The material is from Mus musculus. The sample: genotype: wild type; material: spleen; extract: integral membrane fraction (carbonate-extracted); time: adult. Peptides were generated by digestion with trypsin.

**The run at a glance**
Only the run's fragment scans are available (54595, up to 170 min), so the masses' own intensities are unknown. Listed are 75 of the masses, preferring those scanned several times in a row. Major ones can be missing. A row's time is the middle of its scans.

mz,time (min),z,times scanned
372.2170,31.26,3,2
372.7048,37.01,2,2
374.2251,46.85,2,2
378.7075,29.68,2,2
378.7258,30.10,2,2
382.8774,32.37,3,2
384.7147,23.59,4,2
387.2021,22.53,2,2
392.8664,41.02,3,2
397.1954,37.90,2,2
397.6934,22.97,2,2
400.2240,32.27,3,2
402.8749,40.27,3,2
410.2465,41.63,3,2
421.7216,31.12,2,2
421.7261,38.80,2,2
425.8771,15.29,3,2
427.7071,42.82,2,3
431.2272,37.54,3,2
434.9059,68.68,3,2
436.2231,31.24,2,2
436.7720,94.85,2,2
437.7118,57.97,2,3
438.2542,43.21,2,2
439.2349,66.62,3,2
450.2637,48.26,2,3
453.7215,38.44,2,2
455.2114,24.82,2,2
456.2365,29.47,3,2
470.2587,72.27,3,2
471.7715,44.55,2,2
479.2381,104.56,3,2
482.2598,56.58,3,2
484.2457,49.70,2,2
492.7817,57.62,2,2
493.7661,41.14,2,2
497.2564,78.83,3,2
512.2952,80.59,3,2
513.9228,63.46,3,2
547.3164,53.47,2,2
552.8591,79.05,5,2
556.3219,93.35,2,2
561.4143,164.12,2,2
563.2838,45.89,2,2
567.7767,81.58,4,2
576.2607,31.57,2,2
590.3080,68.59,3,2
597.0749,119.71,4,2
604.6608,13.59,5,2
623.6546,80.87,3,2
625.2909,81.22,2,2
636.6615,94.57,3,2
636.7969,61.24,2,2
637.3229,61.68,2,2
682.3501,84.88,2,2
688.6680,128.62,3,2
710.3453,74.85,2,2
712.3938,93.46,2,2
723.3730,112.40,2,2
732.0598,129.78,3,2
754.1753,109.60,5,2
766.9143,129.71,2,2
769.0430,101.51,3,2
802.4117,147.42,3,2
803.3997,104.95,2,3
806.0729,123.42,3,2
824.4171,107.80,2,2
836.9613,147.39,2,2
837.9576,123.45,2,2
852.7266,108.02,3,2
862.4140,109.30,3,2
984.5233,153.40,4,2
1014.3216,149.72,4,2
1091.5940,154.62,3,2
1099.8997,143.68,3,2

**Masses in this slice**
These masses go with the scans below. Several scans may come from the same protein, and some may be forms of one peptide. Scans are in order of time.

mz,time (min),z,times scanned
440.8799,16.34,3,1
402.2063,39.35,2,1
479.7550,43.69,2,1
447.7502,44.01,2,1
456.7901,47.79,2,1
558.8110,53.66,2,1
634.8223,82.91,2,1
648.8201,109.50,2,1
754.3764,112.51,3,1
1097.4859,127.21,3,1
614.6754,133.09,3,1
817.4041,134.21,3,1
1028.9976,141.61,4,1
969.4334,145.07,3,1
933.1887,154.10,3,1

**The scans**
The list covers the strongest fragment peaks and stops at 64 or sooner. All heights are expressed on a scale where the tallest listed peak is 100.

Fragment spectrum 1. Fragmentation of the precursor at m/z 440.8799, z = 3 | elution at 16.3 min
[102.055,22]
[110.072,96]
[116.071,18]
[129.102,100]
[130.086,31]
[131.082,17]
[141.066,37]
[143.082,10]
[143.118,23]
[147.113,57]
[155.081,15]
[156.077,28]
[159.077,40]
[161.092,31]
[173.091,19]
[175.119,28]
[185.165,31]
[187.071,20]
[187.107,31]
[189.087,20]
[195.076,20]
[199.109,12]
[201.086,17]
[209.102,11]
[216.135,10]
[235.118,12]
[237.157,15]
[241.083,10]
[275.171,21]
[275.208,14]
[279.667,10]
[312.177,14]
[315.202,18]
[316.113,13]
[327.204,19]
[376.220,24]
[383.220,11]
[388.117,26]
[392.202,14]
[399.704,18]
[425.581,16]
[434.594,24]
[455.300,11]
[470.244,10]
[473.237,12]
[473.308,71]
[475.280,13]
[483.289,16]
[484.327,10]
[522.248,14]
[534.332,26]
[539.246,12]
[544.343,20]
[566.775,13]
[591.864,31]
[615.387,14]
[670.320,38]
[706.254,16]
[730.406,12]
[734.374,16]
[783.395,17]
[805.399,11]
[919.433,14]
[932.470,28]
Top candidate: TSAEDSDAAPTKK (prob. 0.99)
Source protein: Nucleolar GTP-binding protein 2 (Gnl2, Q99LH1)
Matched peaks:
147.113	y1
275.208	y2
473.308	y4
237.157	y4²⁺
544.343	y5
615.387	y6
730.406	y7
932.470	y9
566.775	y11²⁺
189.087	b2
706.254	b7
129.102	y1-H2O
130.086	y1-NH3
455.300	y4-H2O
522.248	y10-H2O²⁺
161.092	a2
316.113	int. AED
327.204	int. PTK
102.055	imm E

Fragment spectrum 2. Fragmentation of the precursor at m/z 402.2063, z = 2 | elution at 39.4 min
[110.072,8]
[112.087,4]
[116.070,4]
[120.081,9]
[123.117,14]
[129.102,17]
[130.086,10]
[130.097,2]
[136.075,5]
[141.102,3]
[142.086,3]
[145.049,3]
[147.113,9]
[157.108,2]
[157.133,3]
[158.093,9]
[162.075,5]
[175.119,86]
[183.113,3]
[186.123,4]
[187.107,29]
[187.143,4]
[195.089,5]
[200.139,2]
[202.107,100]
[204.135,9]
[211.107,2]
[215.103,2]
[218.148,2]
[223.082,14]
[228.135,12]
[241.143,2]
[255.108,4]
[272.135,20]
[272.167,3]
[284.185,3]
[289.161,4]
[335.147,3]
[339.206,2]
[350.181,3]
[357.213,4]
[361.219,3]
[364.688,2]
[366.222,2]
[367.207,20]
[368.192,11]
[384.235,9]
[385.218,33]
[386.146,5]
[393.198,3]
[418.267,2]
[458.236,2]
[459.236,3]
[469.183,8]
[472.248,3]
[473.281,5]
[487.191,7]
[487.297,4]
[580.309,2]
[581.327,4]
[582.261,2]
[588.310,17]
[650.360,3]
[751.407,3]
Top candidate: [+27.9949]-GHYTIGK (prob. 0.85); another sequence or form (prob. 0.15)
Source protein: Tubulin alpha-1A chain (Tuba1a, P68369) (or a close relative)
Matched peaks:
147.113	y1
204.135	y2
418.267	y4
581.327	y5
223.082	b2
386.146	b3
487.191	b4
129.102	y1-H2O
130.086	y1-NH3
186.123	y2-H2O
187.107	y2-NH3
469.183	b4-H2O
582.261	b5-H2O
195.089	a2
393.198	prec-H2O²⁺
110.072	imm H
136.075	imm Y

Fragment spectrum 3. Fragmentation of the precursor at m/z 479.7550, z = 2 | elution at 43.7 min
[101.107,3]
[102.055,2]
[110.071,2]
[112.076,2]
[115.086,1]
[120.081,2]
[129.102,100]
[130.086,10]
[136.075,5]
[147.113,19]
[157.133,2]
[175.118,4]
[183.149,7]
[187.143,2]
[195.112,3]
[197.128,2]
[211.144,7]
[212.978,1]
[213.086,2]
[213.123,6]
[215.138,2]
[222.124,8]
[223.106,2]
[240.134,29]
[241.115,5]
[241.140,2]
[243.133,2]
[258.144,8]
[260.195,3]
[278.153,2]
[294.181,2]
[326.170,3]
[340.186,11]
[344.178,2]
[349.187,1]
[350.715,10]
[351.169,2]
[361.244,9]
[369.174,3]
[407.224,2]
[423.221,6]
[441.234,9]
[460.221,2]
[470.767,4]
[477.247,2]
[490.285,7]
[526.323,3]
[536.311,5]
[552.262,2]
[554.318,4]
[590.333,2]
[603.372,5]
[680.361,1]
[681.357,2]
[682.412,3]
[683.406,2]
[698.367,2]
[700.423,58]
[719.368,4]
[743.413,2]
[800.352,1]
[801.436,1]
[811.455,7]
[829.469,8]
Top candidate: [-17.0265]-QKEIQAMK (prob. 0.99)
Source protein: Spectrin alpha chain, erythrocytic 1 (Spta1, P08032)
Matched peaks:
147.113	y1
278.153	y2
349.187	y3
477.247	y4
590.333	y5
719.368	y6
240.134	b2
369.174	b3
681.357	b6
129.102	y1-H2O
130.086	y1-NH3
460.221	y4-NH3
829.469	y7-H2O
222.124	b2-H2O
223.106	b2-NH3
351.169	b3-H2O
101.107	imm K
102.055	imm E
Probable second peptide in the scan: KEPLETLK (2+), giving b2 258.144, y2 260.195, y3 361.244, y4 490.285, y5 603.372, b6 698.367, y6 700.423, b7 811.455

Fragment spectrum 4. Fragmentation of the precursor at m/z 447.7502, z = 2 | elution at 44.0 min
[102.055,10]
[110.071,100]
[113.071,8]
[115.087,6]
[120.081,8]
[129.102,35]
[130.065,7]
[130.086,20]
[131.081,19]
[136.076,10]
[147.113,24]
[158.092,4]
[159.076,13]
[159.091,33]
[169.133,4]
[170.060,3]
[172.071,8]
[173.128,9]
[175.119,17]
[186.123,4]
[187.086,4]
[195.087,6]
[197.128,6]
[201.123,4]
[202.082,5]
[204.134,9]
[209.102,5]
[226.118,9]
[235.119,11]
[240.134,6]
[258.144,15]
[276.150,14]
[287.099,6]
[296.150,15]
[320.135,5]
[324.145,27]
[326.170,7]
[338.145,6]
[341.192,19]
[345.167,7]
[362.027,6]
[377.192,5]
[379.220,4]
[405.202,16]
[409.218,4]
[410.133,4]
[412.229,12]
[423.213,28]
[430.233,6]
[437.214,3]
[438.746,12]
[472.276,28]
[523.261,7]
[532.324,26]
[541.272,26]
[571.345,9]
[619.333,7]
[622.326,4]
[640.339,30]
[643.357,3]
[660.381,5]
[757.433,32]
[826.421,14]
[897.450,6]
Top candidate: HPQPFLR (prob. 0.75); another sequence or form (prob. 0.25)
Source protein: Bifunctional glutamate/proline--tRNA ligase (Eprs1, Q8CGC7), if the peptide is right
Matched peaks:
175.119	y1
532.324	y4
660.381	y5
757.433	y6
379.220	y6²⁺
235.119	b2
158.092	y1-NH3
643.357	y5-NH3
345.167	b3-H2O
438.746	prec-H2O²⁺
110.071	imm H
120.081	imm F
Probable second peptide in the scan: ASNGDAWVEAHGK (3+), giving y1 147.113, b2 159.076, y2 204.134, y3 341.192, y4 412.229, y5 541.272, y6 640.339, y7 826.421

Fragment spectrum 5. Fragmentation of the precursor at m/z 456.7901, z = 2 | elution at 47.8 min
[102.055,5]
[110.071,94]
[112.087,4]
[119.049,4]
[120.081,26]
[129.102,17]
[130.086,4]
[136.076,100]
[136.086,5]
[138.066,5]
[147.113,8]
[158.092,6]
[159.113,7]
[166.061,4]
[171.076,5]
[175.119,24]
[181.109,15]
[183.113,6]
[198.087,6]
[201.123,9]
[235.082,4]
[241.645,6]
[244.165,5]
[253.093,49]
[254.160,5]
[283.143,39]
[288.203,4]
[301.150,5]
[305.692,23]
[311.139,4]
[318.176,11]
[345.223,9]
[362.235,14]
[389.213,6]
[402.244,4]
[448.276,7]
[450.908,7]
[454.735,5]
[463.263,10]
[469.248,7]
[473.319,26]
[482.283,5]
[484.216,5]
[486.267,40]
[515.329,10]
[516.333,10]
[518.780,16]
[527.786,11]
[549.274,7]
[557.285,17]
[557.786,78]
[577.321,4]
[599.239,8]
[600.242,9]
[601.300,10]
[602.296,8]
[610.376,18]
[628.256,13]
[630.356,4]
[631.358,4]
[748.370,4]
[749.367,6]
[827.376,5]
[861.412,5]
Top candidate: no reliable match

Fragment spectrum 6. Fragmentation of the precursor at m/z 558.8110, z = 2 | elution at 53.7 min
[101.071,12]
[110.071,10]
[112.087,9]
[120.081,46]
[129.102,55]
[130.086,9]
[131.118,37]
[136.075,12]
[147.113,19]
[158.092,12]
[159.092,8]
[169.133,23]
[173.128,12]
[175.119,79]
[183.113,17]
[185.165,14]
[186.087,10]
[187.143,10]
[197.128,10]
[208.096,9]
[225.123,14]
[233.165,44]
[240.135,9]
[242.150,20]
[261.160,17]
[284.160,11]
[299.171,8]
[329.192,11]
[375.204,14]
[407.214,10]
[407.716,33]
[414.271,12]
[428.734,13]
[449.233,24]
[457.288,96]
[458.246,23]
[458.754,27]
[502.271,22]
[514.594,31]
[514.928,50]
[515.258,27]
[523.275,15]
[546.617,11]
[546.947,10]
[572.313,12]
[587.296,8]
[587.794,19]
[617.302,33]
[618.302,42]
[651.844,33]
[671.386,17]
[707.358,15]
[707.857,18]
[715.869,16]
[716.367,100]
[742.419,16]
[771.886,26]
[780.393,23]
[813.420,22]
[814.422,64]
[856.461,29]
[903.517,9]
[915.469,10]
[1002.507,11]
Top candidate: FLNAVDPGRK (prob. 0.99)
Source protein: Spectrin alpha chain, erythrocytic 1 (Spta1, P08032)
Matched peaks:
147.113	y1
457.288	y4
572.313	y5
671.386	y6
742.419	y7
856.461	y8
428.734	y8²⁺
261.160	b2
375.204	b3
129.102	y1-H2O
130.086	y1-NH3
233.165	a2
299.171	int. LNA
112.087	imm R-NH3
120.081	imm F

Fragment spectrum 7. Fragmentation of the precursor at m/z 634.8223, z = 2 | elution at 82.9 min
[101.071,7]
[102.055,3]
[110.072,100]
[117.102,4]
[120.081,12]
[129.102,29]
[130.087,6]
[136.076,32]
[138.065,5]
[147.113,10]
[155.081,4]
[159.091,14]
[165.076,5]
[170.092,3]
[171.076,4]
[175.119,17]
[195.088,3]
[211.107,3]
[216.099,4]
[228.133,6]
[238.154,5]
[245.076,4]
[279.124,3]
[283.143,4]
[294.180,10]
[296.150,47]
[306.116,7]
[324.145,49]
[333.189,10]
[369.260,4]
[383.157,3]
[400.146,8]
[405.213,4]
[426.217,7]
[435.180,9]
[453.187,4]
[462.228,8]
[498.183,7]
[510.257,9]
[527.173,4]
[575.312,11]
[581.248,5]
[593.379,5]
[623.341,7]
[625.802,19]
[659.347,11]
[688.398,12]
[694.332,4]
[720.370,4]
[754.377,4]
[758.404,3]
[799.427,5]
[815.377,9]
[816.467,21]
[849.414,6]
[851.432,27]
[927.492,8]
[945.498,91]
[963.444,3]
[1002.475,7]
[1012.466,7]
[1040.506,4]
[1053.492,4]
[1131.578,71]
Top candidate: HWEQLLEASR (prob. 0.99)
Source protein: Spectrin alpha chain, erythrocytic 1 (Spta1, P08032)
Matched peaks:
175.119	y1
333.189	y3
462.228	y4
575.312	y5
688.398	y6
816.467	y7
945.498	y8
1131.578	y9
324.145	b2
453.187	b3
581.248	b4
694.332	b5
799.427	y7-NH3
927.492	y8-H2O
435.180	b3-H2O
296.150	a2
101.071	imm Q
102.055	imm E
110.072	imm H
159.091	imm W

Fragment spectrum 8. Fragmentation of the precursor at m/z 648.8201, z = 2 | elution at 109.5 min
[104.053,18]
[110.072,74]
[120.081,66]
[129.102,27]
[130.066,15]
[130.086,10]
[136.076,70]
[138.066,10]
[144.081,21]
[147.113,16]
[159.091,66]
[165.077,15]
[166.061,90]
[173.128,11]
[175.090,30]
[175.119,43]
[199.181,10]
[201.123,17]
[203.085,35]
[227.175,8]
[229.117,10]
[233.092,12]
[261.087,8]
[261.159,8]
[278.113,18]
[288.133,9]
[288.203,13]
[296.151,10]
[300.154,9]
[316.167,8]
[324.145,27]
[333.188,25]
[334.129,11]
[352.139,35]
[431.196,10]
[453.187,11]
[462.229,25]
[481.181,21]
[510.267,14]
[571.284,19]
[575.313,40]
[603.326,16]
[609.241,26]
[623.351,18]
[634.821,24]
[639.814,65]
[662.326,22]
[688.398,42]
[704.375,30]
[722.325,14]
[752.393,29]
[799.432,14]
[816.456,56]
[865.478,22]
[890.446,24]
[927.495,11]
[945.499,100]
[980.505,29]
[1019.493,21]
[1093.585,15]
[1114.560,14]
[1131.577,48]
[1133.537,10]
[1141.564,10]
Relative to scan 7, this peptide measures about 28.00 Da heavier. The peaks in common include scan 7's y1, y3, y4, y5, y6, y7, y8 and y9. Moved by the same mass: that scan's b2 to 352.139, b3 to 481.181, b4 to 609.241, b5 to 722.325.
Top candidate: [+27.9949]-HWEQLLEASR (prob. 0.90)
Source protein: Spectrin alpha chain, erythrocytic 1 (Spta1, P08032)
Matched peaks:
175.119	y1
333.188	y3
462.229	y4
575.313	y5
688.398	y6
816.456	y7
945.499	y8
1131.577	y9
166.061	b1
352.139	b2
481.181	b3
609.241	b4
722.325	b5
799.432	y7-NH3
927.495	y8-H2O
1114.560	y9-NH3
334.129	b2-H2O
138.066	a1
324.145	a2
453.187	a3
639.814	prec-H2O²⁺
199.181	int. LL-CO
227.175	int. LL
110.072	imm H
159.091	imm W

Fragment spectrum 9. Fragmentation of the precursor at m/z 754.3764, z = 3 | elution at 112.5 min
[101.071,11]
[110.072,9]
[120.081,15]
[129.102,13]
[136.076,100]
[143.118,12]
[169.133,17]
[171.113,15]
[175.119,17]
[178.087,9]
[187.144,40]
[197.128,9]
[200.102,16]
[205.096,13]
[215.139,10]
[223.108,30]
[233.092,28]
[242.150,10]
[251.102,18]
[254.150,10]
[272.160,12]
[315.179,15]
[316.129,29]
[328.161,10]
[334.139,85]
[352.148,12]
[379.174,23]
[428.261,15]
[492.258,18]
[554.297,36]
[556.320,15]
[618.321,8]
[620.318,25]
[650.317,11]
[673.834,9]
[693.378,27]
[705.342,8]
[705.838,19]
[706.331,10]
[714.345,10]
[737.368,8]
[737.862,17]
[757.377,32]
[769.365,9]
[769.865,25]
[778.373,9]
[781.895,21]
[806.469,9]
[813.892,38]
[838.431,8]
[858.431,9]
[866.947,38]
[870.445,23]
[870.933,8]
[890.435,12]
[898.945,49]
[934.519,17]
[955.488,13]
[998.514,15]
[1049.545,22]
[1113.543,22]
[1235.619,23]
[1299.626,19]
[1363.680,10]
Top candidate: YSTIGLAQQWDQLHQLGM[+15.9949]R (prob. 0.99)
Source protein: Spectrin alpha chain, erythrocytic 1 (Spta1, P08032)
Matched peaks:
175.119	y1
379.174	y3
492.258	y4
620.318	y5
757.377	y6
998.514	y8
1113.543	y9
1299.626	y10
650.317	y10²⁺
714.345	y11²⁺
778.373	y12²⁺
813.892	y13²⁺
898.945	y15²⁺
955.488	y16²⁺
251.102	b2
352.148	b3
315.179	y3-CH4SO
428.261	y4-CH4SO
556.320	y5-CH4SO
693.378	y6-CH4SO
934.519	y8-CH4SO
1049.545	y9-CH4SO
1235.619	y10-CH4SO
618.321	y10-CH4SO²⁺
1363.680	y11-CH4SO
705.342	y11-H2O²⁺
705.838	y11-NH3²⁺
769.365	y12-H2O²⁺
769.865	y12-NH3²⁺
781.895	y13-CH4SO²⁺
866.947	y15-CH4SO²⁺
890.435	y15-NH3²⁺
233.092	b2-H2O
334.139	b3-H2O
223.108	a2
143.118	int. IG-CO
171.113	int. IG
187.144	int. TI-CO
197.128	int. TI-H2O
200.102	int. AQ
215.139	int. TI
242.150	int. QL
254.150	int. TIG-H2O
272.160	int. TIG
328.161	int. AQQ
101.071	imm Q
110.072	imm H
136.076	imm Y

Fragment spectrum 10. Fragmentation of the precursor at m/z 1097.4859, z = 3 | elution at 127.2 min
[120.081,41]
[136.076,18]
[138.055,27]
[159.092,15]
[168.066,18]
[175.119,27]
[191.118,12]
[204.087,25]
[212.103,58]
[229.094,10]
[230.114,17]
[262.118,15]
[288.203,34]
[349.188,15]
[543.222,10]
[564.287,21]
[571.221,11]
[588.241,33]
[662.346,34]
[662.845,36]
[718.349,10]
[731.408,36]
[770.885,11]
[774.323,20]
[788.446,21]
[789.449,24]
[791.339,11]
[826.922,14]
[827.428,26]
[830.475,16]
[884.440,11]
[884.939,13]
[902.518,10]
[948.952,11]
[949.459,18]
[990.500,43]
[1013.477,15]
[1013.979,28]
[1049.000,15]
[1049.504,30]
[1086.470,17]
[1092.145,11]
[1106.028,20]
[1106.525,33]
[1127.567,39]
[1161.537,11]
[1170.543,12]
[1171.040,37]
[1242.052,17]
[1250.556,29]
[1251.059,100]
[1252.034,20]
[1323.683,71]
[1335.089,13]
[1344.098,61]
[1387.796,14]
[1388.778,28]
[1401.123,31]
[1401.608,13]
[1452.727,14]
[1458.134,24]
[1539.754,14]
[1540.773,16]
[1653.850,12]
Top candidate: ASAFNNWC[+57.0215]ENAEEDLSEPVHC[+57.0215]VSLNEIR (prob. 0.99)
Source protein: Spectrin alpha chain, erythrocytic 1 (Spta1, P08032)
Matched peaks:
175.119	y1
288.203	y2
731.408	y6
830.475	y7
990.500	y8
1127.567	y9
564.287	y9²⁺
1323.683	y11
662.346	y11²⁺
1452.727	y12
1539.754	y13
826.922	y14²⁺
884.440	y15²⁺
948.952	y16²⁺
1013.477	y17²⁺
1049.000	y18²⁺
1106.028	y19²⁺
1170.543	y20²⁺
1250.556	y21²⁺
230.114	b3
791.339	b7
718.349	y12-NH3²⁺
1161.537	y20-H2O²⁺
1242.052	y21-NH3²⁺
1335.089	y22-NH3²⁺
212.103	b3-H2O
588.241	b6-NH3
774.323	b7-NH3
229.094	int. NN
262.118	int. FN
120.081	imm F
159.092	imm W
662.845	y11²⁺ iso1
827.428	y14²⁺ iso1
884.939	y15²⁺ iso1
949.459	y16²⁺ iso1
1013.979	y17²⁺ iso1
1049.504	y18²⁺ iso1
1106.525	y19²⁺ iso1

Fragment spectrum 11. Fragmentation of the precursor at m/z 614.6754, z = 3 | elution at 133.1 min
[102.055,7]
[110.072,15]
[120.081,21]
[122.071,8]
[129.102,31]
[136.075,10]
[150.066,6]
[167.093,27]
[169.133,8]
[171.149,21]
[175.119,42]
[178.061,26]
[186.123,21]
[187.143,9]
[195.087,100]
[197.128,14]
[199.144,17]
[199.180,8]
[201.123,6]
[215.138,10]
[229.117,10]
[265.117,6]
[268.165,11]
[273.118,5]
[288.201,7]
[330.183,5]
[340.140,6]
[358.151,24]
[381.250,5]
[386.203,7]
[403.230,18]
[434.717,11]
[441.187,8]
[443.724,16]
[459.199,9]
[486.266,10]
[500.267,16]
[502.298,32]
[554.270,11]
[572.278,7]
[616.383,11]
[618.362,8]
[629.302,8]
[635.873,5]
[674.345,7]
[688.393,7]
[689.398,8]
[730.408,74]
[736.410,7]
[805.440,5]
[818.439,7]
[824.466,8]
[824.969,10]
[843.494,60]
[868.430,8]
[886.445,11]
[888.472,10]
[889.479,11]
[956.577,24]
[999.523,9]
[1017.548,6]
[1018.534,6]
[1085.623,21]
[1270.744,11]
Top candidate: GHYTIGKEIIDLVLDR (prob. 0.99)
Source protein: Tubulin alpha-1A chain (Tuba1a, P68369) (or a close relative)
Matched peaks:
175.119	y1
403.230	y3
502.298	y4
730.408	y6
843.494	y7
956.577	y8
1085.623	y9
1270.744	y11
635.873	y11²⁺
824.466	y14²⁺
195.087	b2
358.151	b3
459.199	b4
572.278	b5
629.302	b6
886.445	b8
443.724	b8²⁺
999.523	b9
500.267	b9²⁺
273.118	y2-NH3
386.203	y3-NH3
340.140	b3-H2O
441.187	b4-H2O
554.270	b5-H2O
868.430	b8-H2O
434.717	b8-H2O²⁺
167.093	a2
186.123	int. GK
187.143	int. TI-CO
197.128	int. TI-H2O
201.123	int. ID-CO
215.138	int. TI
229.117	int. ID
265.117	int. YT
102.055	imm E
110.072	imm H
136.075	imm Y
824.969	y14²⁺ iso1

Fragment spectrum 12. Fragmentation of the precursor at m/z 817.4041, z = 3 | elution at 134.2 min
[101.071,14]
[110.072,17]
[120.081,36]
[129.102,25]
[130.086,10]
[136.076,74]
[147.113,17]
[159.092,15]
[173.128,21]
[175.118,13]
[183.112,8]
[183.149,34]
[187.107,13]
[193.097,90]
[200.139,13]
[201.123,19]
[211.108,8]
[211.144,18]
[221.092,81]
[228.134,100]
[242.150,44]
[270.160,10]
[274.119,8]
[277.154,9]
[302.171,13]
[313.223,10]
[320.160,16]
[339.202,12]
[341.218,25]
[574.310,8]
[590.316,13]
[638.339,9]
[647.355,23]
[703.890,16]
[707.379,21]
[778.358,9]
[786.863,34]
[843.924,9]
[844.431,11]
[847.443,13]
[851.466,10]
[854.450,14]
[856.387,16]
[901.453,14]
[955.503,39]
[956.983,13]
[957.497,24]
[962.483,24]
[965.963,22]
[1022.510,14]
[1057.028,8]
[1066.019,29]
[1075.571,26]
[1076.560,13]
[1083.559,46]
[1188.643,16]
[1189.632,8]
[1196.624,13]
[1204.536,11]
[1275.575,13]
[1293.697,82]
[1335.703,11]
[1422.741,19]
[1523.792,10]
Top candidate: GYVSLEDYTSFLIDKESENIK (prob. 0.99)
Source protein: Spectrin alpha chain, erythrocytic 1 (Spta1, P08032)
Matched peaks:
147.113	y1
590.316	y5
847.443	y7
962.483	y8
1075.571	y9
1188.643	y10
1335.703	y11
1422.741	y12
1523.792	y13
843.924	y14²⁺
901.453	y15²⁺
965.963	y16²⁺
1022.510	y17²⁺
1066.019	y18²⁺
221.092	b2
320.160	b3
129.102	y1-H2O
130.086	y1-NH3
1057.028	y18-H2O²⁺
193.097	a2
120.081	imm F
136.076	imm Y
844.431	y14²⁺ iso1
Probable second peptide in the scan: INLPIQTFSALNFR (2+), giving y1 175.118, b2 228.134, b3 341.218, y6 707.379, y7 854.450, y8 955.503, y9 1083.559, y11 1293.697

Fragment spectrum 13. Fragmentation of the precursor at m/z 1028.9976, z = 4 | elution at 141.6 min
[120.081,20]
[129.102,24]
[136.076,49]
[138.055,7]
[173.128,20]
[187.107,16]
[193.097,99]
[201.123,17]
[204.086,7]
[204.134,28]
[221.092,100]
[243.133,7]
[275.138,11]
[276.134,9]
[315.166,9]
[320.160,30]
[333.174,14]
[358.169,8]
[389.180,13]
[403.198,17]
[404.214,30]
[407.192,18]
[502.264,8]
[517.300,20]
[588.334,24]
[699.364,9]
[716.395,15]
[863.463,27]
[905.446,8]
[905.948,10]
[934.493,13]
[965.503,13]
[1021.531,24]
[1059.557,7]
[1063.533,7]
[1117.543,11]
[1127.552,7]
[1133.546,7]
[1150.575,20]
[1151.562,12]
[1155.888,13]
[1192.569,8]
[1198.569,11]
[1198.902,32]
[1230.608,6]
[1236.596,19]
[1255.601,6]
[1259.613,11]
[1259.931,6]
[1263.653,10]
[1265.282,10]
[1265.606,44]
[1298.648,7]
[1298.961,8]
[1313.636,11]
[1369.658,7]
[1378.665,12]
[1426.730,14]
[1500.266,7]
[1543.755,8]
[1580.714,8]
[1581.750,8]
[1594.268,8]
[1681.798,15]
Top candidate: GYVSLEDYTSFLIDKESENIKTSDDIESAFQALAEGK (prob. 0.99)
Source protein: Spectrin alpha chain, erythrocytic 1 (Spta1, P08032)
Matched peaks:
204.134	y2
333.174	y3
404.214	y4
517.300	y5
588.334	y6
716.395	y7
863.463	y8
934.493	y9
1021.531	y10
1150.575	y11
1263.653	y12
1378.665	y13
1681.798	y16
905.446	y17²⁺
1255.601	y23²⁺
1369.658	y25²⁺
1198.569	y32³⁺
1265.282	y34³⁺
221.092	b2
320.160	b3
407.192	b4
129.102	y1-H2O
187.107	y2-NH3
315.166	y3-H2O
699.364	y7-NH3
1133.546	y11-NH3
389.180	b4-H2O
502.264	b5-H2O
1581.750	b28-NH3²⁺
193.097	a2
173.128	int. SL-CO
201.123	int. SL
243.133	int. LE
276.134	int. FQ
120.081	imm F
136.076	imm Y
905.948	y17²⁺ iso1
1198.902	y32³⁺ iso1

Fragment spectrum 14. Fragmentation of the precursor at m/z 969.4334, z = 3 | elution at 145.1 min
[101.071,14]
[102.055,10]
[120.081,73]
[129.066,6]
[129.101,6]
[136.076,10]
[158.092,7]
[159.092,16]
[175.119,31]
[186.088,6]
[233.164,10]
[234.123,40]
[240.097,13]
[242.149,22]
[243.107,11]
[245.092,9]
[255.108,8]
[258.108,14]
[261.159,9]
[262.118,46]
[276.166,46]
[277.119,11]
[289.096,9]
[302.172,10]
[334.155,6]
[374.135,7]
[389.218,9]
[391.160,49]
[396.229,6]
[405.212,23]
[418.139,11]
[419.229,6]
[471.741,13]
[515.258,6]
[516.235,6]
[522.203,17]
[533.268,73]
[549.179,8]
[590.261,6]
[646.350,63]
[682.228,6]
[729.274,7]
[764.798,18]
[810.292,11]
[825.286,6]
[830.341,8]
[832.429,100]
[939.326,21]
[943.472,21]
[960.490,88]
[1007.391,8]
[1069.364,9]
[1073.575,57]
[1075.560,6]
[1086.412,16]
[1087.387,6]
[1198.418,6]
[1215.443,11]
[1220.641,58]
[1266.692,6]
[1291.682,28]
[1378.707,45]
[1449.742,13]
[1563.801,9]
Top candidate: NFEMC[+57.0215]QEFEQNASAFLQWIQETR (prob. 0.99)
Source protein: Spectrin alpha chain, erythrocytic 1 (Spta1, P08032)
Matched peaks:
175.119	y1
276.166	y2
405.212	y3
533.268	y4
646.350	y5
832.429	y6
960.490	y7
1073.575	y8
1220.641	y9
1291.682	y10
1378.707	y11
1449.742	y12
1563.801	y13
262.118	b2
391.160	b3
522.203	b4
682.228	b5
810.292	b6
939.326	b7
1086.412	b8
1215.443	b9
158.092	y1-NH3
515.258	y4-H2O
516.235	y4-NH3
943.472	y7-NH3
471.741	y7-H2O²⁺
245.092	b2-NH3
374.135	b3-NH3
1069.364	b8-NH3
1198.418	b9-NH3
234.123	a2
186.088	int. NA
233.164	int. FL-CO
240.097	int. QE-H2O
242.149	int. LQ
243.107	int. QN
258.108	int. QE
261.159	int. FL
277.119	int. FE
289.096	int. C[+57.0215]Q
389.218	int. FLQ
418.139	int. C[+57.0215]QE
419.229	int. SAFL
549.179	int. EMC[+57.0215]Q
101.071	imm Q
102.055	imm E
120.081	imm F
159.092	imm W

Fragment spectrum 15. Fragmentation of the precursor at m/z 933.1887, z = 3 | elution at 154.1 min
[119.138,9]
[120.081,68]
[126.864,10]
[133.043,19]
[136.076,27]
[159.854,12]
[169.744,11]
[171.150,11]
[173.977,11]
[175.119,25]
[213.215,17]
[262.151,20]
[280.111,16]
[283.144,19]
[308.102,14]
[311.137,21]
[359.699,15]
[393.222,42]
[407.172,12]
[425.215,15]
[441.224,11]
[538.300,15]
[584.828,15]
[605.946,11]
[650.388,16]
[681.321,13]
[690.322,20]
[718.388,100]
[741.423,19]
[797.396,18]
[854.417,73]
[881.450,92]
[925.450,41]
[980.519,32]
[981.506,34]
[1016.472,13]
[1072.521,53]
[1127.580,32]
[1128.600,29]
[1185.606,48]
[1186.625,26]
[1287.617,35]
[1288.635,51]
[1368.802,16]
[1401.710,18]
Top candidate: VVGTGTSLALSSLLSLLLFAGMQIYSR (prob. 0.90)
Source protein: Dolichyl-diphosphooligosaccharide--protein glycosyltransferase subunit KCP2 (Krtcap2, Q5RL79)
Matched peaks:
175.119	y1
262.151	y2
425.215	y3
538.300	y4
797.396	y6
854.417	y7
925.450	y8
1072.521	y9
1185.606	y10
171.150	a2
407.172	int. FAGM
120.081	imm F
136.076	imm Y

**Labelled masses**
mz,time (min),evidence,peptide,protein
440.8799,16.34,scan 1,TSAEDSDAAPTKK,Gnl2
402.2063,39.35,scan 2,[+27.9949]-GHYTIGK,Tuba1a (or a close relative)
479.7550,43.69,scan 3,[-17.0265]-QKEIQAMK,Spta1
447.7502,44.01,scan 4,HPQPFLR (uncertain),"Eprs1, if the peptide is right"
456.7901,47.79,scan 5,unassigned,-
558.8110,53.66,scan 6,FLNAVDPGRK,Spta1
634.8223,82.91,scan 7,HWEQLLEASR,Spta1
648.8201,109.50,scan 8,[+27.9949]-HWEQLLEASR,Spta1
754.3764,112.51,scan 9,YSTIGLAQQWDQLHQLGM[+15.9949]R,Spta1
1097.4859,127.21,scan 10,ASAFNNWC[+57.0215]ENAEEDLSEPVHC[+57.0215]VSLNEIR,Spta1
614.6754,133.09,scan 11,GHYTIGKEIIDLVLDR,Tuba1a (or a close relative)
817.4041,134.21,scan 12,GYVSLEDYTSFLIDKESENIK,Spta1
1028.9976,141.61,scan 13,GYVSLEDYTSFLIDKESENIKTSDDIESAFQALAEGK,Spta1
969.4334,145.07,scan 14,NFEMC[+57.0215]QEFEQNASAFLQWIQETR,Spta1
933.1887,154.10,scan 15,VVGTGTSLALSSLLSLLLFAGMQIYSR,Krtcap2

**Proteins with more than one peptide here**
- Scans 2 and 11: 2 peptides of Tubulin alpha-1A chain (Tuba1a, P68369). These scans cover residues 106-121 of its 451 residues. Each could also come from a close relative.
- Scans 3, 6, 7, 8, 9, 10, 12, 13 and 14: 8 peptides of Spectrin alpha chain, erythrocytic 1 (Spta1, P08032). These scans cover residues 2012-2021, 2048-2075, 2151-2173, 2199-2206, 2229-2247 and 2318-2364 of its 2415 residues.